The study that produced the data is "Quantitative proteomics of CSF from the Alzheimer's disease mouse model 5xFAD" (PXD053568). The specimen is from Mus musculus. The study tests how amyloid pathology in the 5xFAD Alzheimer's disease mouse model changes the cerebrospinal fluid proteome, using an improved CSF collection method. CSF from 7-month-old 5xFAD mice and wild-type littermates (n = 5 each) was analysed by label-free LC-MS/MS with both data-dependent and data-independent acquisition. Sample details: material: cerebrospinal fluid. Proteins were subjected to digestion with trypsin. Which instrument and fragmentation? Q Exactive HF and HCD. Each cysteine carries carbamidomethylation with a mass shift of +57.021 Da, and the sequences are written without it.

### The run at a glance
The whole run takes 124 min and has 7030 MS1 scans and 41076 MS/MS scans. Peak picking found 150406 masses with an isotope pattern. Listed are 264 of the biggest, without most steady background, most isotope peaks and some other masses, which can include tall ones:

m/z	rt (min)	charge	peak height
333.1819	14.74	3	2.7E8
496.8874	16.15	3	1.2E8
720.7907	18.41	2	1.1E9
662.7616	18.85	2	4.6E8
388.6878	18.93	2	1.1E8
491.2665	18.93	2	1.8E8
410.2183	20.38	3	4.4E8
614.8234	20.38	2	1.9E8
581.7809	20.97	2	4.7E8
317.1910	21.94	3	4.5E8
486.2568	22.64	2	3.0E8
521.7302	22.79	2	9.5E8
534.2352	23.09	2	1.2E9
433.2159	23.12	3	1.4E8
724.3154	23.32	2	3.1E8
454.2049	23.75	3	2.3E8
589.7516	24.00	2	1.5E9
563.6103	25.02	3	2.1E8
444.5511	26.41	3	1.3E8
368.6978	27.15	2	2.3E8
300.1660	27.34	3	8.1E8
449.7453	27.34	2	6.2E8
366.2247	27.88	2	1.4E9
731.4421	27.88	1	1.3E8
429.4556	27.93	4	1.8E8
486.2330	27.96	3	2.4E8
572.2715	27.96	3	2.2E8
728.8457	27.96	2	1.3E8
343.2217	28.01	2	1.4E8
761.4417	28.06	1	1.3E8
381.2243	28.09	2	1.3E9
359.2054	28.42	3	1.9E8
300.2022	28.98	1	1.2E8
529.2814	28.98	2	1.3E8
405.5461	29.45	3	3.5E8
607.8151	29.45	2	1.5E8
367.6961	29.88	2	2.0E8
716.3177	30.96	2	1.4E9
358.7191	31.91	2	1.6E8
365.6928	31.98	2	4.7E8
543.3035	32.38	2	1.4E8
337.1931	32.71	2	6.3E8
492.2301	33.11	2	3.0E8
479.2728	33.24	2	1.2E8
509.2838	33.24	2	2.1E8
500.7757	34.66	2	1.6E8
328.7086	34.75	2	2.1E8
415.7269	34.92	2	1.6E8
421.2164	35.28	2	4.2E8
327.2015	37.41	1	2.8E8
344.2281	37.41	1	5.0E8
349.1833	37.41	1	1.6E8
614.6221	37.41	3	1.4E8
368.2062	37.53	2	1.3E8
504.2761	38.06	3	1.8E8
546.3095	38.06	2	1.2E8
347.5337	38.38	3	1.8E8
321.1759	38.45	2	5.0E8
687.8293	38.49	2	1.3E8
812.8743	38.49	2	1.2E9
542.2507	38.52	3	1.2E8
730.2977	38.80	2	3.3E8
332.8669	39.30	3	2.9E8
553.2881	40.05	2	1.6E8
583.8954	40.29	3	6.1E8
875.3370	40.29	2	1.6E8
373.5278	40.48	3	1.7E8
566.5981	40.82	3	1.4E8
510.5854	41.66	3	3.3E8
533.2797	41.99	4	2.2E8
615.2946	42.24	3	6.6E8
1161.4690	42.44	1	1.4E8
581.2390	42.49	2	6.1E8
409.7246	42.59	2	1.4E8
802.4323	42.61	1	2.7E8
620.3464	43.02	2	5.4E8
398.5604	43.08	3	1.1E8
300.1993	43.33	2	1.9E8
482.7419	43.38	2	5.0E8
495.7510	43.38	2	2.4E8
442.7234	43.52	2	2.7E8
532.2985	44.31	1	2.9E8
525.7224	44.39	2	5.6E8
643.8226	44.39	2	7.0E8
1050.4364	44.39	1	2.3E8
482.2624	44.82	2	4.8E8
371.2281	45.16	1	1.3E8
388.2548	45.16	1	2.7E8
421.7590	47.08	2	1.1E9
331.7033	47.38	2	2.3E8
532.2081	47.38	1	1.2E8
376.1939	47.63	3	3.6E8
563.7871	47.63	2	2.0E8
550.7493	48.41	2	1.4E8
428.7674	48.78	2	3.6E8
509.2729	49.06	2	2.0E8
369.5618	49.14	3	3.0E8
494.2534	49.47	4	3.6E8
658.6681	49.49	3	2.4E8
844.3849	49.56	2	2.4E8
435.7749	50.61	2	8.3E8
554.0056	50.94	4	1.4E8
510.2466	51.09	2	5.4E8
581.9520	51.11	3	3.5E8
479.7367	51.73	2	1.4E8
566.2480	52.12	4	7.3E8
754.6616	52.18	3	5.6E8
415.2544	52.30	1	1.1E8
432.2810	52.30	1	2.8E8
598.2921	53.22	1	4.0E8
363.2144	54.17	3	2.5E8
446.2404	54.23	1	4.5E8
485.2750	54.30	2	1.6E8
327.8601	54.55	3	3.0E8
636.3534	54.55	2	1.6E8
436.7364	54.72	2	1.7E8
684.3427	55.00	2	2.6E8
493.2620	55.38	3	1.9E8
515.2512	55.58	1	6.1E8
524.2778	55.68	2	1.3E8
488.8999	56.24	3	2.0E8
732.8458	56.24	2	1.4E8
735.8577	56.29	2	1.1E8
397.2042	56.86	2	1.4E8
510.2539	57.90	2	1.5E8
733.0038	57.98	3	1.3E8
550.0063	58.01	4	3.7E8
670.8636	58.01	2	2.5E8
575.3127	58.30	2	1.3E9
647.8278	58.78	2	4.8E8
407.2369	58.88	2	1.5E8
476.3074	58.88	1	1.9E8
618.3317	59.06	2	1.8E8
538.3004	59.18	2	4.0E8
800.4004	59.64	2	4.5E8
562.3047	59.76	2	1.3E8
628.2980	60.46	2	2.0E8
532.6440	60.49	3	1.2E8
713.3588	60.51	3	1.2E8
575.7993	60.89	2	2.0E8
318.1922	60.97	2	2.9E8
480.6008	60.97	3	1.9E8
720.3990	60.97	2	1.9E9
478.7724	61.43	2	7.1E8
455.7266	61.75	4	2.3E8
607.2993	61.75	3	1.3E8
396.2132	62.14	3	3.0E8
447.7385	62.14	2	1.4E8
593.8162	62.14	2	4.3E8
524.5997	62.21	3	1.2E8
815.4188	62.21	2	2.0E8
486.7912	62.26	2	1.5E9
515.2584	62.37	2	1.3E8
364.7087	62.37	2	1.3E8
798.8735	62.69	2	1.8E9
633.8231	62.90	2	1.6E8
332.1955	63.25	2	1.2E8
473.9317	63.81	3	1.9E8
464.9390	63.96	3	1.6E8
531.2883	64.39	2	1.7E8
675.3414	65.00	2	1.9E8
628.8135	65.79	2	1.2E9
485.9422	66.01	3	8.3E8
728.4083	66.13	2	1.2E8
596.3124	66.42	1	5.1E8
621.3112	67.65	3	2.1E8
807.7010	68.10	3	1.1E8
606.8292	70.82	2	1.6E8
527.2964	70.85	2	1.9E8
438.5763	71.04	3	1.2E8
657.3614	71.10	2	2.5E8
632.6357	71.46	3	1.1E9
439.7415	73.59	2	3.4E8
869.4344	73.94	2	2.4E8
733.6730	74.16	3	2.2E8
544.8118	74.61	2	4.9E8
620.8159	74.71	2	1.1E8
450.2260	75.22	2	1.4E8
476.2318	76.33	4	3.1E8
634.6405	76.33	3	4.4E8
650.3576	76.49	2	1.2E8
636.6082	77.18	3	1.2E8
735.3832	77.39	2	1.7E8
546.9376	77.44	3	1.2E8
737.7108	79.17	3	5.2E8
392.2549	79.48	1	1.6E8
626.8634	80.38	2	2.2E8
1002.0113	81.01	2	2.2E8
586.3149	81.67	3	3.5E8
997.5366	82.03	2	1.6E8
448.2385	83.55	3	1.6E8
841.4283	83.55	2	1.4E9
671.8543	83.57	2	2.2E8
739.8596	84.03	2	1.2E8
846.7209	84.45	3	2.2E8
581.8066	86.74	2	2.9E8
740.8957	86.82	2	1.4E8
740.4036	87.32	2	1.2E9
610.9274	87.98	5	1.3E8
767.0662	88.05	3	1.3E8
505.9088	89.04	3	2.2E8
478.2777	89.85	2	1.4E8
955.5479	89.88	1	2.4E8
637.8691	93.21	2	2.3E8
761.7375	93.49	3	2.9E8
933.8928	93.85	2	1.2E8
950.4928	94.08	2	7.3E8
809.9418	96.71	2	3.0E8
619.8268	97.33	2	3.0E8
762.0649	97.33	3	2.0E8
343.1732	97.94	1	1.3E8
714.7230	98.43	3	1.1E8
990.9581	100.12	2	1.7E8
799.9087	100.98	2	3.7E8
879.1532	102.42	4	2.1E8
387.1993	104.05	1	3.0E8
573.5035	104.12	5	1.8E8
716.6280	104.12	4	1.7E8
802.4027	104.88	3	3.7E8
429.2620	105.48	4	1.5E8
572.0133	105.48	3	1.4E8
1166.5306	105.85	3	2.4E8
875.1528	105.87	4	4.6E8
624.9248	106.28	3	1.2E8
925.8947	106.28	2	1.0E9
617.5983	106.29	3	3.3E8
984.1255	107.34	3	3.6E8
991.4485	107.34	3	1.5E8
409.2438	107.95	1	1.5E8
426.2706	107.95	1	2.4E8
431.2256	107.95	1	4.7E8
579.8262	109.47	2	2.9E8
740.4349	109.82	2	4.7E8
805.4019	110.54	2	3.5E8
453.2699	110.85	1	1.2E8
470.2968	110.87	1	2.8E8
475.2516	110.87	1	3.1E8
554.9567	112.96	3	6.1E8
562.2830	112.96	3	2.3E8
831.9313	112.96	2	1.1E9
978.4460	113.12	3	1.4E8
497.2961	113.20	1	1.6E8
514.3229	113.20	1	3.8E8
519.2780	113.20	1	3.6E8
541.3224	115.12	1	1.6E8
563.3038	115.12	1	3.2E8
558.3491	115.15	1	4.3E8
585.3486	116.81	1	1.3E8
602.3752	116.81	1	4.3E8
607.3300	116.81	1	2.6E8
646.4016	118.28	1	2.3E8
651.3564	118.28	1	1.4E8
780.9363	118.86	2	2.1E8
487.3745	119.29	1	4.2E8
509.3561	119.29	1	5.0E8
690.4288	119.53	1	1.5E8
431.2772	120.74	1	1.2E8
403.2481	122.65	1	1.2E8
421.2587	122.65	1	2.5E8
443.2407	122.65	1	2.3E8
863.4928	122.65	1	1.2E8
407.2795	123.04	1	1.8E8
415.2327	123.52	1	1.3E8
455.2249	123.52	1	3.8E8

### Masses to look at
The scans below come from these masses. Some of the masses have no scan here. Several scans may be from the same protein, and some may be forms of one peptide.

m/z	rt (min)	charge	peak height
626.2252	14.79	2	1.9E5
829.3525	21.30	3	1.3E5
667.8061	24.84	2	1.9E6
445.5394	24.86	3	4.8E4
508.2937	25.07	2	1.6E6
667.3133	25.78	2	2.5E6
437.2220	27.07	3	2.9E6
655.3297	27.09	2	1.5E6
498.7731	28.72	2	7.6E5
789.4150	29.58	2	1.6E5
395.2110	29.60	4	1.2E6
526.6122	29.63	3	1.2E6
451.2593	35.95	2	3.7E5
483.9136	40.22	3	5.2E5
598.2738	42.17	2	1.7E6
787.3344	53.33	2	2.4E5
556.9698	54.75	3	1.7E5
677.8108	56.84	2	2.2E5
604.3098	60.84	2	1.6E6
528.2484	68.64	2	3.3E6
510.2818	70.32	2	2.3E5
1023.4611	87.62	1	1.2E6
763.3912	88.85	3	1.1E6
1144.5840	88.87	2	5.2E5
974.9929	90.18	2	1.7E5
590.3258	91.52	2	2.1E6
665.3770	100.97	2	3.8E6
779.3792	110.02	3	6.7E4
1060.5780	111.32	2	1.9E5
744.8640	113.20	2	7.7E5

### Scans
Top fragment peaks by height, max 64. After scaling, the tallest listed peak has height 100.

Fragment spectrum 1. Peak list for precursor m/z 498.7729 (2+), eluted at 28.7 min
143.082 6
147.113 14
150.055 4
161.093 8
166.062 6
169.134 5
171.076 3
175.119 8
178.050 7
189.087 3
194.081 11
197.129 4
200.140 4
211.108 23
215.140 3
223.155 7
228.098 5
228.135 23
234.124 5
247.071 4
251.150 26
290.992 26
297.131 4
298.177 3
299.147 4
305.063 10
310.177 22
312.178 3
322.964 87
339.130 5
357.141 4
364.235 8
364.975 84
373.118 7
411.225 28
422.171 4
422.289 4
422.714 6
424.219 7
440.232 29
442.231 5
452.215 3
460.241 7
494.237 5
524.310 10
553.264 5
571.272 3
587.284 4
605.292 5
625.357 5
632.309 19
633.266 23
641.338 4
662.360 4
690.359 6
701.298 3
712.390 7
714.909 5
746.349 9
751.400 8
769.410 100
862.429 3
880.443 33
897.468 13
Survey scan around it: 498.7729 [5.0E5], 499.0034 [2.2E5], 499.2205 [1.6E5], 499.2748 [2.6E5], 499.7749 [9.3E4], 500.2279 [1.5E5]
Sequence: VQGSTLTYK (high, 99%)
Annotated peaks:
769.41  y7
880.44  y8-NH3
440.23  y8-H2O++
411.23  y3
211.11  b2-NH3
228.14  b2
310.18  y2
147.11  y1
897.47  y8
524.31  y4
751.40  y7-H2O
712.39  y6
625.36  y5
200.14  a2

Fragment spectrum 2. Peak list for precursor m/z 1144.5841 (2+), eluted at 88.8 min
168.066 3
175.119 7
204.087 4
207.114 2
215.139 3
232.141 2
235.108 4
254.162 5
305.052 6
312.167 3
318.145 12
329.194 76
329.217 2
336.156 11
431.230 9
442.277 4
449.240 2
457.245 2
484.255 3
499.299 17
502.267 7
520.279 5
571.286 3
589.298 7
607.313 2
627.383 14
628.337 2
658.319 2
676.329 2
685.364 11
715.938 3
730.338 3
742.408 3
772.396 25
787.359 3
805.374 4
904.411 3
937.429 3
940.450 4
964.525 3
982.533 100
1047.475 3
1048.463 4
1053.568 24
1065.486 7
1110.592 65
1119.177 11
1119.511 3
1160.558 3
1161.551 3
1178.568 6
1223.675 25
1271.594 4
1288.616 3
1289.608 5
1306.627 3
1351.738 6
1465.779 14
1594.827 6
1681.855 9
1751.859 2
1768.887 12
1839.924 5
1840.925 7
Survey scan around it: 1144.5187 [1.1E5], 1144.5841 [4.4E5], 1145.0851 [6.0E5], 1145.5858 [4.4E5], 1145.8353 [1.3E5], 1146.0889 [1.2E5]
Sequence: SFTLASSENQLGAPISGEGLPGR (high, 99%)
Annotated peaks:
982.53  y10
329.19  y3
1110.59  y12
772.40  y8
1223.68  y13
1053.57  y11
499.30  y5
1465.78  y15
1768.89  y18
318.15  b3-H2O
685.36  y7
336.16  b3
431.23  b4-H2O
1681.86  y17
502.27  b5-H2O
175.12  y1
589.30  b6-H2O
1065.49  b10
1840.93  y19 iso1
1594.83  y16
1351.74  y14
1178.57  b11
1839.92  y19
1289.61  b13-NH3
520.28  b5
442.28  y4
235.11  b2
805.37  b8-H2O
1048.46  b10-NH3
1161.55  b11-NH3
1160.56  b11-H2O
215.14  internal TL
1288.62  b13-H2O
1306.63  b13
964.53  y10-H2O
1047.48  b10-H2O
937.43  b9
312.17  y3-NH3
449.24  b4
607.31  b6
628.34  y6
207.11  a2
232.14  y2
1751.86  y18-NH3
676.33  b7-H2O

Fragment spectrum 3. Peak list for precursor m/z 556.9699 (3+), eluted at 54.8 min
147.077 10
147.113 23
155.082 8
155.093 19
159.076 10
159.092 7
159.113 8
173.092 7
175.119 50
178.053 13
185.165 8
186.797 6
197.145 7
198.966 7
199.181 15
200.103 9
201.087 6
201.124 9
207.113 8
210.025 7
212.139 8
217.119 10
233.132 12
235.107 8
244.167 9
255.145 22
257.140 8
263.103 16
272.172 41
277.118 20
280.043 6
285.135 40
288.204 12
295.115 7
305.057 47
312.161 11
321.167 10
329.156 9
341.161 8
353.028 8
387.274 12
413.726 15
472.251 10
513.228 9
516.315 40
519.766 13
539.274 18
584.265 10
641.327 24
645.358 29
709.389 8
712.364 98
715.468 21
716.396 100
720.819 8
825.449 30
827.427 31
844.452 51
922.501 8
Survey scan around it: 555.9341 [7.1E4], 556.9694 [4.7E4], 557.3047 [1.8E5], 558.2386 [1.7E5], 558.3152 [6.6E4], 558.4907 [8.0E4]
Sequence: KPGETQALQAEEVLR (high, 99%)
Annotated peaks:
716.40  y6
712.36  b7
844.45  y7
175.12  y1
516.32  y4
827.43  y7-NH3
825.45  b8
645.36  y5
641.33  b6
413.73  y7-H2O++
288.20  y2
387.27  y3
312.16  b6-H2O++
321.17  b6++
584.27  internal PGETQA
200.10  internal QA
513.23  internal PGETQ
257.14  b5++
155.08  internal PG
173.09  internal AE-CO
201.09  internal AE

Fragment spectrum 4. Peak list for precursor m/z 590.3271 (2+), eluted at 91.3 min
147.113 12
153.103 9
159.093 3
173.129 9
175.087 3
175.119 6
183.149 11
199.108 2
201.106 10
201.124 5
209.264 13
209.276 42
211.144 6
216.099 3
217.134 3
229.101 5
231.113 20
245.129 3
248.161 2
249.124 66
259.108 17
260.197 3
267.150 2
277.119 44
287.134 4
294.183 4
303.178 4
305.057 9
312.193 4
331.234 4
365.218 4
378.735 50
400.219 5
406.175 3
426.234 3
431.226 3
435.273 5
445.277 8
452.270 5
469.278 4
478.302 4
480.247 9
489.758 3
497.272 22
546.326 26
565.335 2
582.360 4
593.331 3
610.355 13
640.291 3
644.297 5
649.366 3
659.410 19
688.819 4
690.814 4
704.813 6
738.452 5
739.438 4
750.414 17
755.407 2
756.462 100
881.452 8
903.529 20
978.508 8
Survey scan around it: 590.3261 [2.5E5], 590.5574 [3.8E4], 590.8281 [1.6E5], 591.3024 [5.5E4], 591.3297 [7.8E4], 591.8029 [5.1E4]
Sequence: EFFPLTNAIK (high, 99%)
Annotated peaks:
756.46  y7
249.12  a2
378.74  y7++
277.12  b2
546.33  y5
497.27  internal PLTNA
903.53  y8
659.41  y6
259.11  b2-H2O
610.36  internal PLTNAI
147.11  y1
183.15  internal PL-CO
445.28  y4
211.14  internal PL
452.27  y8++
738.45  y7-H2O
400.22  internal LTNA
312.19  internal PLT
331.23  y3
287.13  internal TNA
739.44  y7-NH3
294.18  internal PLT-H2O
260.20  y2
426.23  internal PLTN
406.18  b3-H2O
245.13  internal FP
217.13  internal FP-CO
216.10  internal TN

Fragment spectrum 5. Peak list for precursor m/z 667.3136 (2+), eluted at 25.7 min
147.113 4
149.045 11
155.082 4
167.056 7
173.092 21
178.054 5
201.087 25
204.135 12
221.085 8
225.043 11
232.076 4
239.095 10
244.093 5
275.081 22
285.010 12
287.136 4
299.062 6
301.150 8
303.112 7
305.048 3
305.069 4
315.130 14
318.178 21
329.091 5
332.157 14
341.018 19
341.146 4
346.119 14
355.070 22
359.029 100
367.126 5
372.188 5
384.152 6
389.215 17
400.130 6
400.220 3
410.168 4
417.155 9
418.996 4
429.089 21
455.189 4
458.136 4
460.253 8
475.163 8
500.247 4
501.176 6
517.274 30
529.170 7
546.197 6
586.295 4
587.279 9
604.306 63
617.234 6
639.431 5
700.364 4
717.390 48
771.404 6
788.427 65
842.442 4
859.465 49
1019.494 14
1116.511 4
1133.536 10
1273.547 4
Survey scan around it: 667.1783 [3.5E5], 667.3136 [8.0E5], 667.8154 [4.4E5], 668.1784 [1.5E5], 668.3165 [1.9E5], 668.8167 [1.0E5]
Sequence: AENCAALSGAANGK (high, 99%)
Annotated peaks:
788.43  y9
604.31  y7
859.47  y10
717.39  y8
517.27  y6
201.09  b2
275.08  internal NC
173.09  a2
318.18  y3
389.22  y4
1019.49  y11
346.12  internal NCA
315.13  b3
204.14  y2
1133.54  y12
417.16  internal NCAA
587.28  y7-NH3
301.15  y3-NH3
475.16  b4
460.25  y5
303.11  internal CAA
529.17  b5-NH3
771.40  y9-NH3
546.20  b5
617.23  b6
372.19  y4-NH3
244.09  internal EN
586.30  y7-H2O
147.11  y1
1116.51  y12-NH3
287.14  a3
500.25  y6-NH3
458.14  b4-NH3
842.44  y10-NH3
232.08  internal CA
700.36  y8-NH3

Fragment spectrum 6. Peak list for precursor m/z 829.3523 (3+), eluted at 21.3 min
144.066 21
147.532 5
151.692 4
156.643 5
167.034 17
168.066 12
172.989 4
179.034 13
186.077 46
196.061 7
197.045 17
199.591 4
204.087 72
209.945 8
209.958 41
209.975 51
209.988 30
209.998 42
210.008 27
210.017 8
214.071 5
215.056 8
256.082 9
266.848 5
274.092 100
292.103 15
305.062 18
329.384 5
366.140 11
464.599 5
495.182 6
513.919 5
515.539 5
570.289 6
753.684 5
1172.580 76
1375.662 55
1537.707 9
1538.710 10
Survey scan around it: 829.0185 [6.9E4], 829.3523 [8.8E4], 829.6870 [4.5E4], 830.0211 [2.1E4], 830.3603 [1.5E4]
Sequence: no peptide assigned

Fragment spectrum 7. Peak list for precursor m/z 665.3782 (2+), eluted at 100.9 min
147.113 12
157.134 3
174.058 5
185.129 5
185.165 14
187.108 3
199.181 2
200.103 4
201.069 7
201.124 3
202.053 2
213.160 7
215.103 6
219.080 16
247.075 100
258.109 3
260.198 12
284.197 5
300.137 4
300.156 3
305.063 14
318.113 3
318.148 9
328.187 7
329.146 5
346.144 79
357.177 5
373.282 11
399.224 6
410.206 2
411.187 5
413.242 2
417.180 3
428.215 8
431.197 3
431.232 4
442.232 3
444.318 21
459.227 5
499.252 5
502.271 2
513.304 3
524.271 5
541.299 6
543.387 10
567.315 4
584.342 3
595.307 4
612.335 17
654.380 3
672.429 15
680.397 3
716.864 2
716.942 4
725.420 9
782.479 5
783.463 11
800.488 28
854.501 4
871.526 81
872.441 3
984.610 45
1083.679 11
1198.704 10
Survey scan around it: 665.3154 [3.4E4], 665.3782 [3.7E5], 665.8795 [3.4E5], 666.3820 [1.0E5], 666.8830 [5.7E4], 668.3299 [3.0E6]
Sequence: MDVLAQEVALLK (high, 99%)
Annotated peaks:
247.08  b2
871.53  y8
346.14  b3
984.61  y9
800.49  y7
444.32  y4
219.08  a2
672.43  y6
185.17  internal VL-CO
147.11  y1
260.20  y2
373.28  y3
783.46  y7-NH3
1083.68  y10
543.39  y5
1198.70  y11
318.15  a3
428.22  internal AQEV
213.16  internal VL
328.19  internal DVL
215.10  internal DV
399.22  internal DVLA
782.48  y7-H2O
185.13  internal LA
357.18  internal QEV
459.23  b4
329.15  internal AQE
284.20  internal VLA
200.10  internal AQ
854.50  y8-NH3
431.23  a4
187.11  internal DV-CO
300.16  internal EVA
442.23  internal LAQE
157.13  internal LA-CO
258.11  internal QE
413.24  internal EVAL

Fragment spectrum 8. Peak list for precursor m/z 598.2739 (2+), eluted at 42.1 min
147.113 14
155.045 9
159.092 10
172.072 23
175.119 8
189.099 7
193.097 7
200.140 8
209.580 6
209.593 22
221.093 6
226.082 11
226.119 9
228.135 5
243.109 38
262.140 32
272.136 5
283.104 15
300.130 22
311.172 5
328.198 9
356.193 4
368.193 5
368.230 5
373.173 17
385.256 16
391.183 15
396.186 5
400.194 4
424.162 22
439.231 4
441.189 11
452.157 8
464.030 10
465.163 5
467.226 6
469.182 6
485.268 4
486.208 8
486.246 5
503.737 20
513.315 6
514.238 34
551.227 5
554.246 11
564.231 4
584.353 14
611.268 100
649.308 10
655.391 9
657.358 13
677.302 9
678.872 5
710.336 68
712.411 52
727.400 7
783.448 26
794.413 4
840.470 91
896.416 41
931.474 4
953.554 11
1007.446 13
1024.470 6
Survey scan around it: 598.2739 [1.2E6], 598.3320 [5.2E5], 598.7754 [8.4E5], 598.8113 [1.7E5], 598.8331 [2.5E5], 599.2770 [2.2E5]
Sequence: GNQWVGYEDK (high, 99%)
Annotated peaks:
611.27  y5
710.34  y6
896.42  y7
243.11  internal NQ
262.14  y2
172.07  b2
300.13  b3
503.74  y8-H2O++
373.17  y3-H2O
391.18  y3
283.10  b3-NH3
147.11  y1
1007.45  y8-NH3
554.25  y4
159.09  imm(W)
155.05  b2-NH3
486.21  b4
193.10  internal GY-CO
469.18  b4-NH3
221.09  internal GY
1024.47  y8
465.16  internal GYED
272.14  a3

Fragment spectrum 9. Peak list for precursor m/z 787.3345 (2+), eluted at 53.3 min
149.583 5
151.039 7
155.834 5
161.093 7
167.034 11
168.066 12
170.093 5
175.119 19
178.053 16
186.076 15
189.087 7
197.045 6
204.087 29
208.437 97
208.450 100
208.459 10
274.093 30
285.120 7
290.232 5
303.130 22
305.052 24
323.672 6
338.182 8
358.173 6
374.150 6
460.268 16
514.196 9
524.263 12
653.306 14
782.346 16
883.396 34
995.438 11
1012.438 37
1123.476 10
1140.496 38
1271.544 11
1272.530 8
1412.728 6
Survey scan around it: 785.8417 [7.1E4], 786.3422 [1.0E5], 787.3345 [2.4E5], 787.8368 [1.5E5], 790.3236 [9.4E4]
Sequence: TSNMQETEEWYR (high, 99%)
Annotated peaks:
1140.50  y8
1012.44  y7
883.40  y6
303.13  b3
175.12  y1
782.35  y5
653.31  y4
524.26  y3
1271.54  y9
1123.48  y8-NH3
338.18  y2
285.12  b3-H2O
189.09  b2
161.09  a2
374.15  internal NMQ

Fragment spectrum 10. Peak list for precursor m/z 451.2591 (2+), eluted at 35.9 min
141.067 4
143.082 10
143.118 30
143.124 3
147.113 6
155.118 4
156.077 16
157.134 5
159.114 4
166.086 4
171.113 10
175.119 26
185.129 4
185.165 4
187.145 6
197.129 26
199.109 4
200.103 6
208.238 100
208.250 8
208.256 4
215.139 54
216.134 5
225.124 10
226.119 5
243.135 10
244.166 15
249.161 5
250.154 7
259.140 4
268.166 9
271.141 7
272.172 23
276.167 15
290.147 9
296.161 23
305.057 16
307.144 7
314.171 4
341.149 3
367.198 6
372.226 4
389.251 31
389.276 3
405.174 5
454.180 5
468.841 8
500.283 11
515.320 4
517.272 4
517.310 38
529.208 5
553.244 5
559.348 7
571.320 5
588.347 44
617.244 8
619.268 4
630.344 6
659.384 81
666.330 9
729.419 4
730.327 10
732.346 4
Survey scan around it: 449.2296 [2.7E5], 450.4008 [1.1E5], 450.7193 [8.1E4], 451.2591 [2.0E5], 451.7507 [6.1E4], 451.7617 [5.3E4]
Sequence: ELAAQITR (high, 99%)
Annotated peaks:
659.38  y6
215.14  a2
588.35  y5
517.31  y4
389.25  y3
175.12  y1
296.16  b3-H2O
276.17  y2
500.28  y4-NH3
143.08  internal AA
243.14  b2
225.12  b2-H2O
250.15  y4-H2O++
271.14  internal AAQ
200.10  internal AQ
367.20  b4-H2O
157.13  internal LA-CO
571.32  y5-NH3
259.14  y2-NH3
372.23  y3-NH3
185.13  internal LA
314.17  b3

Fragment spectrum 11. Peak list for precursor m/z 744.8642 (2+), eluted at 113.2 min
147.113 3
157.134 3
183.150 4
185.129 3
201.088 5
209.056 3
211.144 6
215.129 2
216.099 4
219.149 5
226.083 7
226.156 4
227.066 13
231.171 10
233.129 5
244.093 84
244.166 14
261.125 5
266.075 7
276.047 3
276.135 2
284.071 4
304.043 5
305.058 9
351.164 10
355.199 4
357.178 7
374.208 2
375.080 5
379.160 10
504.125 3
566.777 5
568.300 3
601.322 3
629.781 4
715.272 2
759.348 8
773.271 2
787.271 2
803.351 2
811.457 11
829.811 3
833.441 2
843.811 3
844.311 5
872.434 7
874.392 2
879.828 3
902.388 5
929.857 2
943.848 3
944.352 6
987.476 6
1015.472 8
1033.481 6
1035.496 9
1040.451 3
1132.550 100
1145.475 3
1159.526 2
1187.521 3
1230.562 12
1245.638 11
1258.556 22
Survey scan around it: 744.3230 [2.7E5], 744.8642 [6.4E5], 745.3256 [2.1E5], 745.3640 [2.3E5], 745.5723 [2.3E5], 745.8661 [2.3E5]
Sequence: none found

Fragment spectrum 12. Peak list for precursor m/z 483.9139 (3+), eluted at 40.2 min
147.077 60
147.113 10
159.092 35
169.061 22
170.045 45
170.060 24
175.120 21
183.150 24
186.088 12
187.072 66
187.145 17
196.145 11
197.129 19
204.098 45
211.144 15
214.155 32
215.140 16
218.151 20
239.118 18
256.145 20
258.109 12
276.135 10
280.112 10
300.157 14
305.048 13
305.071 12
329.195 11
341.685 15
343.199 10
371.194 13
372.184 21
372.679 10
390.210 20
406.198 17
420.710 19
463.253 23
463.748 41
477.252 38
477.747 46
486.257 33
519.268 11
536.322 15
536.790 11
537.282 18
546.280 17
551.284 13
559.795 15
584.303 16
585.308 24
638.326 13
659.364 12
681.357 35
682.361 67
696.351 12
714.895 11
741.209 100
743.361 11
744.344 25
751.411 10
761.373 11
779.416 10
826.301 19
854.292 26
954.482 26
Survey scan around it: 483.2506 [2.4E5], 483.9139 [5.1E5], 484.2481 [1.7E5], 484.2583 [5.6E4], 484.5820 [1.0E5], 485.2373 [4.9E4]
Sequence: QITGHHSPLFQGQ (high, 99%)
Annotated peaks:
187.07  y2-NH3
147.08  y1
477.75  b9-NH3++
204.10  y2
477.25  b9-H2O++
486.26  b9++
214.16  a2
954.48  b9-NH3
744.34  b7-NH3
372.18  b7-H2O++
420.71  b8-H2O++
537.28  b5
559.80  b10++
551.28  b10-NH3++
186.09  y2-H2O
761.37  b7
519.27  b5-H2O
743.36  b7-H2O
372.68  b7-NH3++
343.20  b3

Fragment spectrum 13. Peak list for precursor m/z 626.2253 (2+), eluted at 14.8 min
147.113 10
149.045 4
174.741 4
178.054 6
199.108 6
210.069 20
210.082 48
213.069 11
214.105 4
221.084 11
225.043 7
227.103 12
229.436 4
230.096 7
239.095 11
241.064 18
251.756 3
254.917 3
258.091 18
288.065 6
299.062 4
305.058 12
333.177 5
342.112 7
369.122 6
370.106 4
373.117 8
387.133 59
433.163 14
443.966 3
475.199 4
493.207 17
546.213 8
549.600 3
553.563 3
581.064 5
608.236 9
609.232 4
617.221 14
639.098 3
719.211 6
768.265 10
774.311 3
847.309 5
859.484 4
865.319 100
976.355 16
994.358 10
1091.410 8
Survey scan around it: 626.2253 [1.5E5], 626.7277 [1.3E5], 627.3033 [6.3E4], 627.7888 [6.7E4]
Sequence: CPEPCDCGEK (high, 99%)
Annotated peaks:
865.32  y7
387.13  b3
258.09  b2
493.21  y4
976.36  y8-H2O
433.16  y7++
617.22  p-H2O++
227.10  internal PE
768.27  y6
147.11  y1
994.36  y8
608.24  y5
546.21  y9++
1091.41  y9
373.12  internal PCD
230.10  a2
719.21  internal PCDCGE
199.11  internal PE-CO
369.12  b3-H2O
847.31  y7-H2O
333.18  y3
475.20  y4-H2O

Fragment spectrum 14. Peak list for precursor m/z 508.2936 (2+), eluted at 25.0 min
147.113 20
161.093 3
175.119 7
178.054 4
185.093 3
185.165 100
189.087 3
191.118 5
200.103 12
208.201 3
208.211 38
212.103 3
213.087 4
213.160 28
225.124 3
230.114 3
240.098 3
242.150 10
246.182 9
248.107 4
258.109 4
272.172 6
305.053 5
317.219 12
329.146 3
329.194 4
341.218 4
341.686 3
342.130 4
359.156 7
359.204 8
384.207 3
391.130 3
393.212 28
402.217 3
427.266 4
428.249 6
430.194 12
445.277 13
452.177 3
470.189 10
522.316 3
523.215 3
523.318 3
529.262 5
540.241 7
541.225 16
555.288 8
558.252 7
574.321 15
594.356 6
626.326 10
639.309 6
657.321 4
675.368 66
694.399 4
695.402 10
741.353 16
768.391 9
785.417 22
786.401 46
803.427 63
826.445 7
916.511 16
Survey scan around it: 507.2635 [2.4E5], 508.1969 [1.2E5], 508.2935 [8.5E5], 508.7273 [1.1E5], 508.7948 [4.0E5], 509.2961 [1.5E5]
Sequence: VLQTEQAVK (high, 99%)
Annotated peaks:
185.17  a2
675.37  y6
803.43  y7
786.40  y7-NH3
393.21  y7-H2O++
213.16  b2
785.42  y7-H2O
147.11  y1
916.51  y8
574.32  y5
445.28  y4
200.10  internal QA
430.19  internal TEQA
317.22  y3
242.15  internal LQ
246.18  y2
359.16  internal QTE
428.25  y4-NH3
427.27  y4-H2O
258.11  internal EQ
341.22  b3
329.15  internal EQA
230.11  internal QT
212.10  internal QT-H2O
240.10  internal EQ-H2O
402.22  y7++

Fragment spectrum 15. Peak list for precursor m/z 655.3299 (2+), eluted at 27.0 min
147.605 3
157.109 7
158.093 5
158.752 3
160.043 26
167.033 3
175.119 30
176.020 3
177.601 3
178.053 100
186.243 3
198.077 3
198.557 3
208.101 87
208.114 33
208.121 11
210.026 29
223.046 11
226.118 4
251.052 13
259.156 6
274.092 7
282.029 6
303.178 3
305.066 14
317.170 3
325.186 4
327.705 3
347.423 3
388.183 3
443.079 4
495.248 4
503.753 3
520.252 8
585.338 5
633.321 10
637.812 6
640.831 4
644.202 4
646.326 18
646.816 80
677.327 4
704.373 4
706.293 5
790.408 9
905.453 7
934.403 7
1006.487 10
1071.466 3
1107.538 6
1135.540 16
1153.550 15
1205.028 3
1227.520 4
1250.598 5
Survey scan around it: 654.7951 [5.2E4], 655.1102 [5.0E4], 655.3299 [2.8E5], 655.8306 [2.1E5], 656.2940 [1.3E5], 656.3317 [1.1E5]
Sequence: RFSEIASNTER (high, 99%)
Annotated peaks:
646.82  p-NH3++
175.12  y1
646.33  p-H2O++
1135.54  b10
1153.55  y10
790.41  y7
520.25  b4
157.11  y1-H2O
905.45  b8
1107.54  a10
158.09  y1-NH3
704.37  b6
677.33  y6
388.18  y3-NH3
317.17  b5++
503.75  b9++

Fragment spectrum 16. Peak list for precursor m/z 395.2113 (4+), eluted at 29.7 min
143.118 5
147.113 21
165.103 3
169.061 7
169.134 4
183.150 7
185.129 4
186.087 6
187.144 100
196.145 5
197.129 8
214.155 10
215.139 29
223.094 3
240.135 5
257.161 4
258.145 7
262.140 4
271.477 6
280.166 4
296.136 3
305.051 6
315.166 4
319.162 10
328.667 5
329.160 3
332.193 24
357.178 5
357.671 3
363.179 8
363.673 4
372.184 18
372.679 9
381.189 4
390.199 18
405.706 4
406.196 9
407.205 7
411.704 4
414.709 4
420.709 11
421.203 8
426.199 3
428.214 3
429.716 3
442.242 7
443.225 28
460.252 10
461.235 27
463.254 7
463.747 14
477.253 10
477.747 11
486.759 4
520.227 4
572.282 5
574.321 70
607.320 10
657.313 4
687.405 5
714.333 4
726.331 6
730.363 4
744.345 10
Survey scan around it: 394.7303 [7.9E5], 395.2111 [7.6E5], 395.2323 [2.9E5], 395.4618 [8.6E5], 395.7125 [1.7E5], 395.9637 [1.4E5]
Sequence: QITGHHSPLFQGQK (fairly high, 90%)
Annotated peaks:
443.23  y4-NH3
332.19  y3
147.11  y1
372.18  b7-H2O++
420.71  b8-H2O++
477.75  b9-NH3++
460.25  y4
477.25  b9-H2O++
214.16  a2
607.32  y5
744.35  b7-NH3
372.68  b7-NH3++
421.20  b8-NH3++
258.15  y2-NH3
442.24  y4-H2O
328.67  b6-H2O++
381.19  b7++
315.17  y3-NH3
257.16  y2-H2O
657.31  b6-NH3
296.14  internal TGH
329.16  b6-NH3++
429.72  b8++

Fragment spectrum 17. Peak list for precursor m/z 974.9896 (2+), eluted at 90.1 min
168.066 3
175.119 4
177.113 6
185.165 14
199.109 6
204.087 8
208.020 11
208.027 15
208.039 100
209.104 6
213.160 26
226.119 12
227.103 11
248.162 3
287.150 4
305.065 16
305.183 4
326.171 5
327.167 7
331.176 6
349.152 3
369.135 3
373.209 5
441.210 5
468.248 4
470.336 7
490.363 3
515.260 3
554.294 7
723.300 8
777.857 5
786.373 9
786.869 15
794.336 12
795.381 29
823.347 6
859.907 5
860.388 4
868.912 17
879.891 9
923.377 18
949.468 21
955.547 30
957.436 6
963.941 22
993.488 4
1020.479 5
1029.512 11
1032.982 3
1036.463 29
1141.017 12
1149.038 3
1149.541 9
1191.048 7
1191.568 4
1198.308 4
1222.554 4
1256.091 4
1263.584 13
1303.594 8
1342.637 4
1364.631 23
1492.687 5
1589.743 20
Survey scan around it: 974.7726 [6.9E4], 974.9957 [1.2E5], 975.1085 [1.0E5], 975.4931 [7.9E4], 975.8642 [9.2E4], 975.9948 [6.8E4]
Sequence: VIFPQTNILEACEEGTK (high, 99%)
Annotated peaks:
1036.46  y9
795.38  y14++
213.16  b2
1364.63  y12
1589.74  y14
923.38  y8
868.91  y15++
786.87  y14-NH3++
185.17  a2
1263.58  y11
794.34  y7
786.37  y14-H2O++
1149.54  y10
723.30  y6
554.29  internal PQTNI
327.17  internal PQT
1492.69  y13
441.21  internal PQTN
859.91  y15-H2O++
860.39  y15-NH3++
305.18  y3
248.16  y2

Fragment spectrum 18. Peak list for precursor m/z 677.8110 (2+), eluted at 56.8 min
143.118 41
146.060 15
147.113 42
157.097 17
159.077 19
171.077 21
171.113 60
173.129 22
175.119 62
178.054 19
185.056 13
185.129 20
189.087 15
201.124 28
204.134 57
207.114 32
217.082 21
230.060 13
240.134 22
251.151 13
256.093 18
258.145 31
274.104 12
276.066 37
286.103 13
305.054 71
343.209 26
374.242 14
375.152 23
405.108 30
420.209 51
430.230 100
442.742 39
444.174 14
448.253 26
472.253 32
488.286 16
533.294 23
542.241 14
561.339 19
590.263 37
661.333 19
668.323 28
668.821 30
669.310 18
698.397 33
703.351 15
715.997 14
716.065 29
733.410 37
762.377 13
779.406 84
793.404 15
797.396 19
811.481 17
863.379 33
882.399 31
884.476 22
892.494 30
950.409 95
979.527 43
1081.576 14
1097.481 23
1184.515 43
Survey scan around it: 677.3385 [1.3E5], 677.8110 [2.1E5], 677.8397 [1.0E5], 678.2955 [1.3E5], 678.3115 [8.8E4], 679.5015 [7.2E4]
Sequence: VASFSCLCPEGK (high, 99%)
Annotated peaks:
430.23  y4
950.41  y8
171.11  b2
204.13  y2
1184.52  y10
147.11  y1
143.12  a2
590.26  y5
863.38  y7
258.15  b3
1097.48  y9
240.13  b3-H2O
703.35  y6

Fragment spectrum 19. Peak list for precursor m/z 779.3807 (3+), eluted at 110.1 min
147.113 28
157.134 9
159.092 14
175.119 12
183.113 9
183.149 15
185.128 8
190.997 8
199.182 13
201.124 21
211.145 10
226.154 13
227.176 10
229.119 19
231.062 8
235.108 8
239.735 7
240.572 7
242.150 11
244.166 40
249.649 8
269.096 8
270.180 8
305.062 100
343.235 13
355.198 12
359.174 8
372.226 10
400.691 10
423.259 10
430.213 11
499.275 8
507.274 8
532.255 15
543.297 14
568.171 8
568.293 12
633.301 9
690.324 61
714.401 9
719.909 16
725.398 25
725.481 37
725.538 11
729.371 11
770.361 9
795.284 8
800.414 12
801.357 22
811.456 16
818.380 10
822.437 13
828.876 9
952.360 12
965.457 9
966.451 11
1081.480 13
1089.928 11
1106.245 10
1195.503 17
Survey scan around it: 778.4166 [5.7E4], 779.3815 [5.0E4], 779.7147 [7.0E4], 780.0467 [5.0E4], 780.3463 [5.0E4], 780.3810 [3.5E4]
Sequence: LAGAMVWALDLDDFQGTCQPK (fairly high, 90%)
Annotated peaks:
690.32  y6
244.17  y2
147.11  y1
801.36  y7-NH3
1195.50  y10
532.26  y4
543.30  b6
159.09  imm(W)
226.15  y2-H2O
800.41  b8
355.20  y3-NH3
729.37  b7
242.15  b3
372.23  y3
400.69  y7-H2O++
818.38  y7
157.13  a2
633.30  y5
965.46  y8
185.13  b2
359.17  internal GAMV

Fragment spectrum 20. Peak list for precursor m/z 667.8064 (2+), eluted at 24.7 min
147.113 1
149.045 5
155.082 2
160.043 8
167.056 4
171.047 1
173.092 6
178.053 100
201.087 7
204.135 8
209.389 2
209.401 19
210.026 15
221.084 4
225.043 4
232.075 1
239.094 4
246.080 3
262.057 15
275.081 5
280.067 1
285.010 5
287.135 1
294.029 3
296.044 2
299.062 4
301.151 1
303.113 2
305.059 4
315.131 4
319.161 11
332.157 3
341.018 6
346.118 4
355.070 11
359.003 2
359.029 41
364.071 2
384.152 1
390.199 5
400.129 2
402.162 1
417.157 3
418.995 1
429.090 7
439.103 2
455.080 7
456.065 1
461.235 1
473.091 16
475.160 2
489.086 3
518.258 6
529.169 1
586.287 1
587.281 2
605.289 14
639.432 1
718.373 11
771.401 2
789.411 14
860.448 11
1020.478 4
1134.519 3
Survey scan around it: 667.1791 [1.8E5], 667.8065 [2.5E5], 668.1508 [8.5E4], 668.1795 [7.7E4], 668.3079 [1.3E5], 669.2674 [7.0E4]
Against scan 5, the neutral mass is about 0.99 Da heavier. Shared peaks include scan 5's b2, b3, b4, y1 and y2. Shifted by that mass: scan 5's y3 to 319.16, y4 to 390.20, y5 to 461.24, y6 to 518.26, y7 to 605.29.
Sequence: AENCAALSGAAN(deam)GK (high, 99%)
Annotated peaks:
605.29  y7
789.41  y9
718.37  y8
319.16  y3
860.45  y10
204.14  y2
201.09  b2
173.09  a2
518.26  y6
390.20  y4
315.13  b3
1020.48  y11
346.12  internal NCA
417.16  internal NCAA
1134.52  y12
475.16  b4
303.11  internal CAA
587.28  y7-H2O
771.40  y9-H2O
461.24  y5
147.11  y1
287.14  a3
301.15  y3-H2O
529.17  b5-NH3

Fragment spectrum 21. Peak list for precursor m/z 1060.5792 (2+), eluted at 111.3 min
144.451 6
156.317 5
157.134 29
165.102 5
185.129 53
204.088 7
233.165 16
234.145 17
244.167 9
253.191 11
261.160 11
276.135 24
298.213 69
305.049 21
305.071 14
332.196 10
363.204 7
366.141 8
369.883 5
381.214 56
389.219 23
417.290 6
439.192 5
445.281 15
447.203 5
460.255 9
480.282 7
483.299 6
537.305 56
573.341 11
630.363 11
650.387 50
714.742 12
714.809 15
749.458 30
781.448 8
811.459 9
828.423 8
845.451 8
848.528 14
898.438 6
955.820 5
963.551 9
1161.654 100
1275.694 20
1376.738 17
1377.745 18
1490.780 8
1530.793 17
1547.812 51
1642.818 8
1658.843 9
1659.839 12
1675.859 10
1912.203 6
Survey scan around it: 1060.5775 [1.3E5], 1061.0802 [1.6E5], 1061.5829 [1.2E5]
Sequence: AIIFQGNTNPTDVVLGVFSK (high, 99%)
Annotated peaks:
1161.65  y11
298.21  b3
381.21  y3
537.31  y5
185.13  b2
1547.81  y15
650.39  y6
749.46  y7
157.13  a2
276.14  internal FQ
389.22  internal IFQ
1275.69  y12
1377.75  y13 iso1
234.15  y2
1376.74  y13
1530.79  y15-NH3
233.17  internal IF-CO
445.28  b4
848.53  y8
1659.84  y16-NH3 iso1
261.16  internal IF
573.34  b5
630.36  b6
1675.86  y16
1658.84  y16-NH3
963.55  y9
1490.78  y14
828.42  b8-NH3
845.45  b8
480.28  y4
363.20  y3-H2O
447.20  internal FQGN

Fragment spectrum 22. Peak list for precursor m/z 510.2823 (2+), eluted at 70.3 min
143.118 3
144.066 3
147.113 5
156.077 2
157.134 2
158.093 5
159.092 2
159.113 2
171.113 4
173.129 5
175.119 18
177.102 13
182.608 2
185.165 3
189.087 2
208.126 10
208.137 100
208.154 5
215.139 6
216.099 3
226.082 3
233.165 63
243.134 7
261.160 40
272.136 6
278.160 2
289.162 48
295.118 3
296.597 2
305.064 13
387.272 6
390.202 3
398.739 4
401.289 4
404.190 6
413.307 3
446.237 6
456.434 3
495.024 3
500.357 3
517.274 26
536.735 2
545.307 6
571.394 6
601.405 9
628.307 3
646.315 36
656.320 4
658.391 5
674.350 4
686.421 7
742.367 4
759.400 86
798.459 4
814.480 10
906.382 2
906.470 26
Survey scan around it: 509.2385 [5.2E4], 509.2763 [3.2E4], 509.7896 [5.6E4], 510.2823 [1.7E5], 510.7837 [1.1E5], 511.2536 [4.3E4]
Sequence: IFLEIDNR (high, 99%)
Annotated peaks:
759.40  y6
233.17  a2
289.16  y2
261.16  b2
646.32  y5
906.47  y7
517.27  y4
175.12  y1
243.13  internal LE
272.14  y2-NH3
404.19  y3
215.14  internal LE-CO
158.09  y1-NH3
742.37  y6-NH3
628.31  y5-H2O
390.20  internal FLE

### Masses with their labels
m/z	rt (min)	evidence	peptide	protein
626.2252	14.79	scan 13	CPEPCDCGEK	Islr
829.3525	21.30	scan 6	unassigned	-
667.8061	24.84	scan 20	AENCAALSGAAN(deam)GK	Clec3b
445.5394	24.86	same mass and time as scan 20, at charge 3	AENCAALSGAAN(deam)GK	Clec3b
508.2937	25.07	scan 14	VLQTEQAVK	Aamdc
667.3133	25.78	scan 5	AENCAALSGAANGK	Clec3b
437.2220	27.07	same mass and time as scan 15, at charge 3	RFSEIASNTER	Chi3l1
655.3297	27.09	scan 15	RFSEIASNTER	Chi3l1
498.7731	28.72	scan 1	VQGSTLTYK	Aamdc
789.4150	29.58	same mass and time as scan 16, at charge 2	QITGHHSPLFQGQK	Chi3l1
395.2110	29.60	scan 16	QITGHHSPLFQGQK	Chi3l1
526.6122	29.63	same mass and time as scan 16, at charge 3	QITGHHSPLFQGQK	Chi3l1
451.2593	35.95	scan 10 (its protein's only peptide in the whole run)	ELAAQITR	Man1c1 (rests on one peptide)
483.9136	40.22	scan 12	QITGHHSPLFQGQ	Chi3l1
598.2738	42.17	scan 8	GNQWVGYEDK	Chi3l1
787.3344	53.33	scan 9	TSNMQETEEWYR	Gfap
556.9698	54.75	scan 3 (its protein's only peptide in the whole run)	KPGETQALQAEEVLR	Ptprr (rests on one peptide)
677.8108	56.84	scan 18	VASFSCLCPEGK	Notch2
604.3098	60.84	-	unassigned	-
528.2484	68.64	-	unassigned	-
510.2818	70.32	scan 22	IFLEIDNR	Notch2
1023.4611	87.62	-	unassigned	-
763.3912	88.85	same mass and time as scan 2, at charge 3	SFTLASSENQLGAPISGEGLPGR	Chi3l1
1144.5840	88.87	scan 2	SFTLASSENQLGAPISGEGLPGR	Chi3l1
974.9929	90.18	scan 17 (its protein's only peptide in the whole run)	VIFPQTNILEACEEGTK	a variant or close relative of Ghr (rests on one peptide)
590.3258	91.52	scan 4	EFFPLTNAIK	Chi3l1
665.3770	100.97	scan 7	MDVLAQEVALLK	Clec3b
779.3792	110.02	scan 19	LAGAMVWALDLDDFQGTCQPK	Chi3l1
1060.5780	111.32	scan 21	AIIFQGNTNPTDVVLGVFSK	Nrp1
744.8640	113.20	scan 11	unassigned	-

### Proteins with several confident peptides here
- Scans 1 and 14: 2 peptides of Mth938 domain-containing protein (Aamdc, Q8R0P4). These scans cover residues 16-24 and 94-102 of its 122 residues.
- Scans 2, 4, 8, 12, 15, 16 and 19: 7 peptides of Chitinase-3-like protein 1 (Chi3l1, Q61362). These scans cover residues 114-124, 223-236, 273-295, 331-340 and 355-385 of its 389 residues.
- Scans 5, 7 and 20: 2 peptides of Tetranectin (Clec3b, P43025). These scans cover residues 51-62 and 170-183 of its 202 residues.
- Scans 18 and 22: 2 peptides of Neurogenic locus notch homolog protein 2 (Notch2, O35516). These scans cover residues 357-368 and 1625-1632 of its 2473 residues.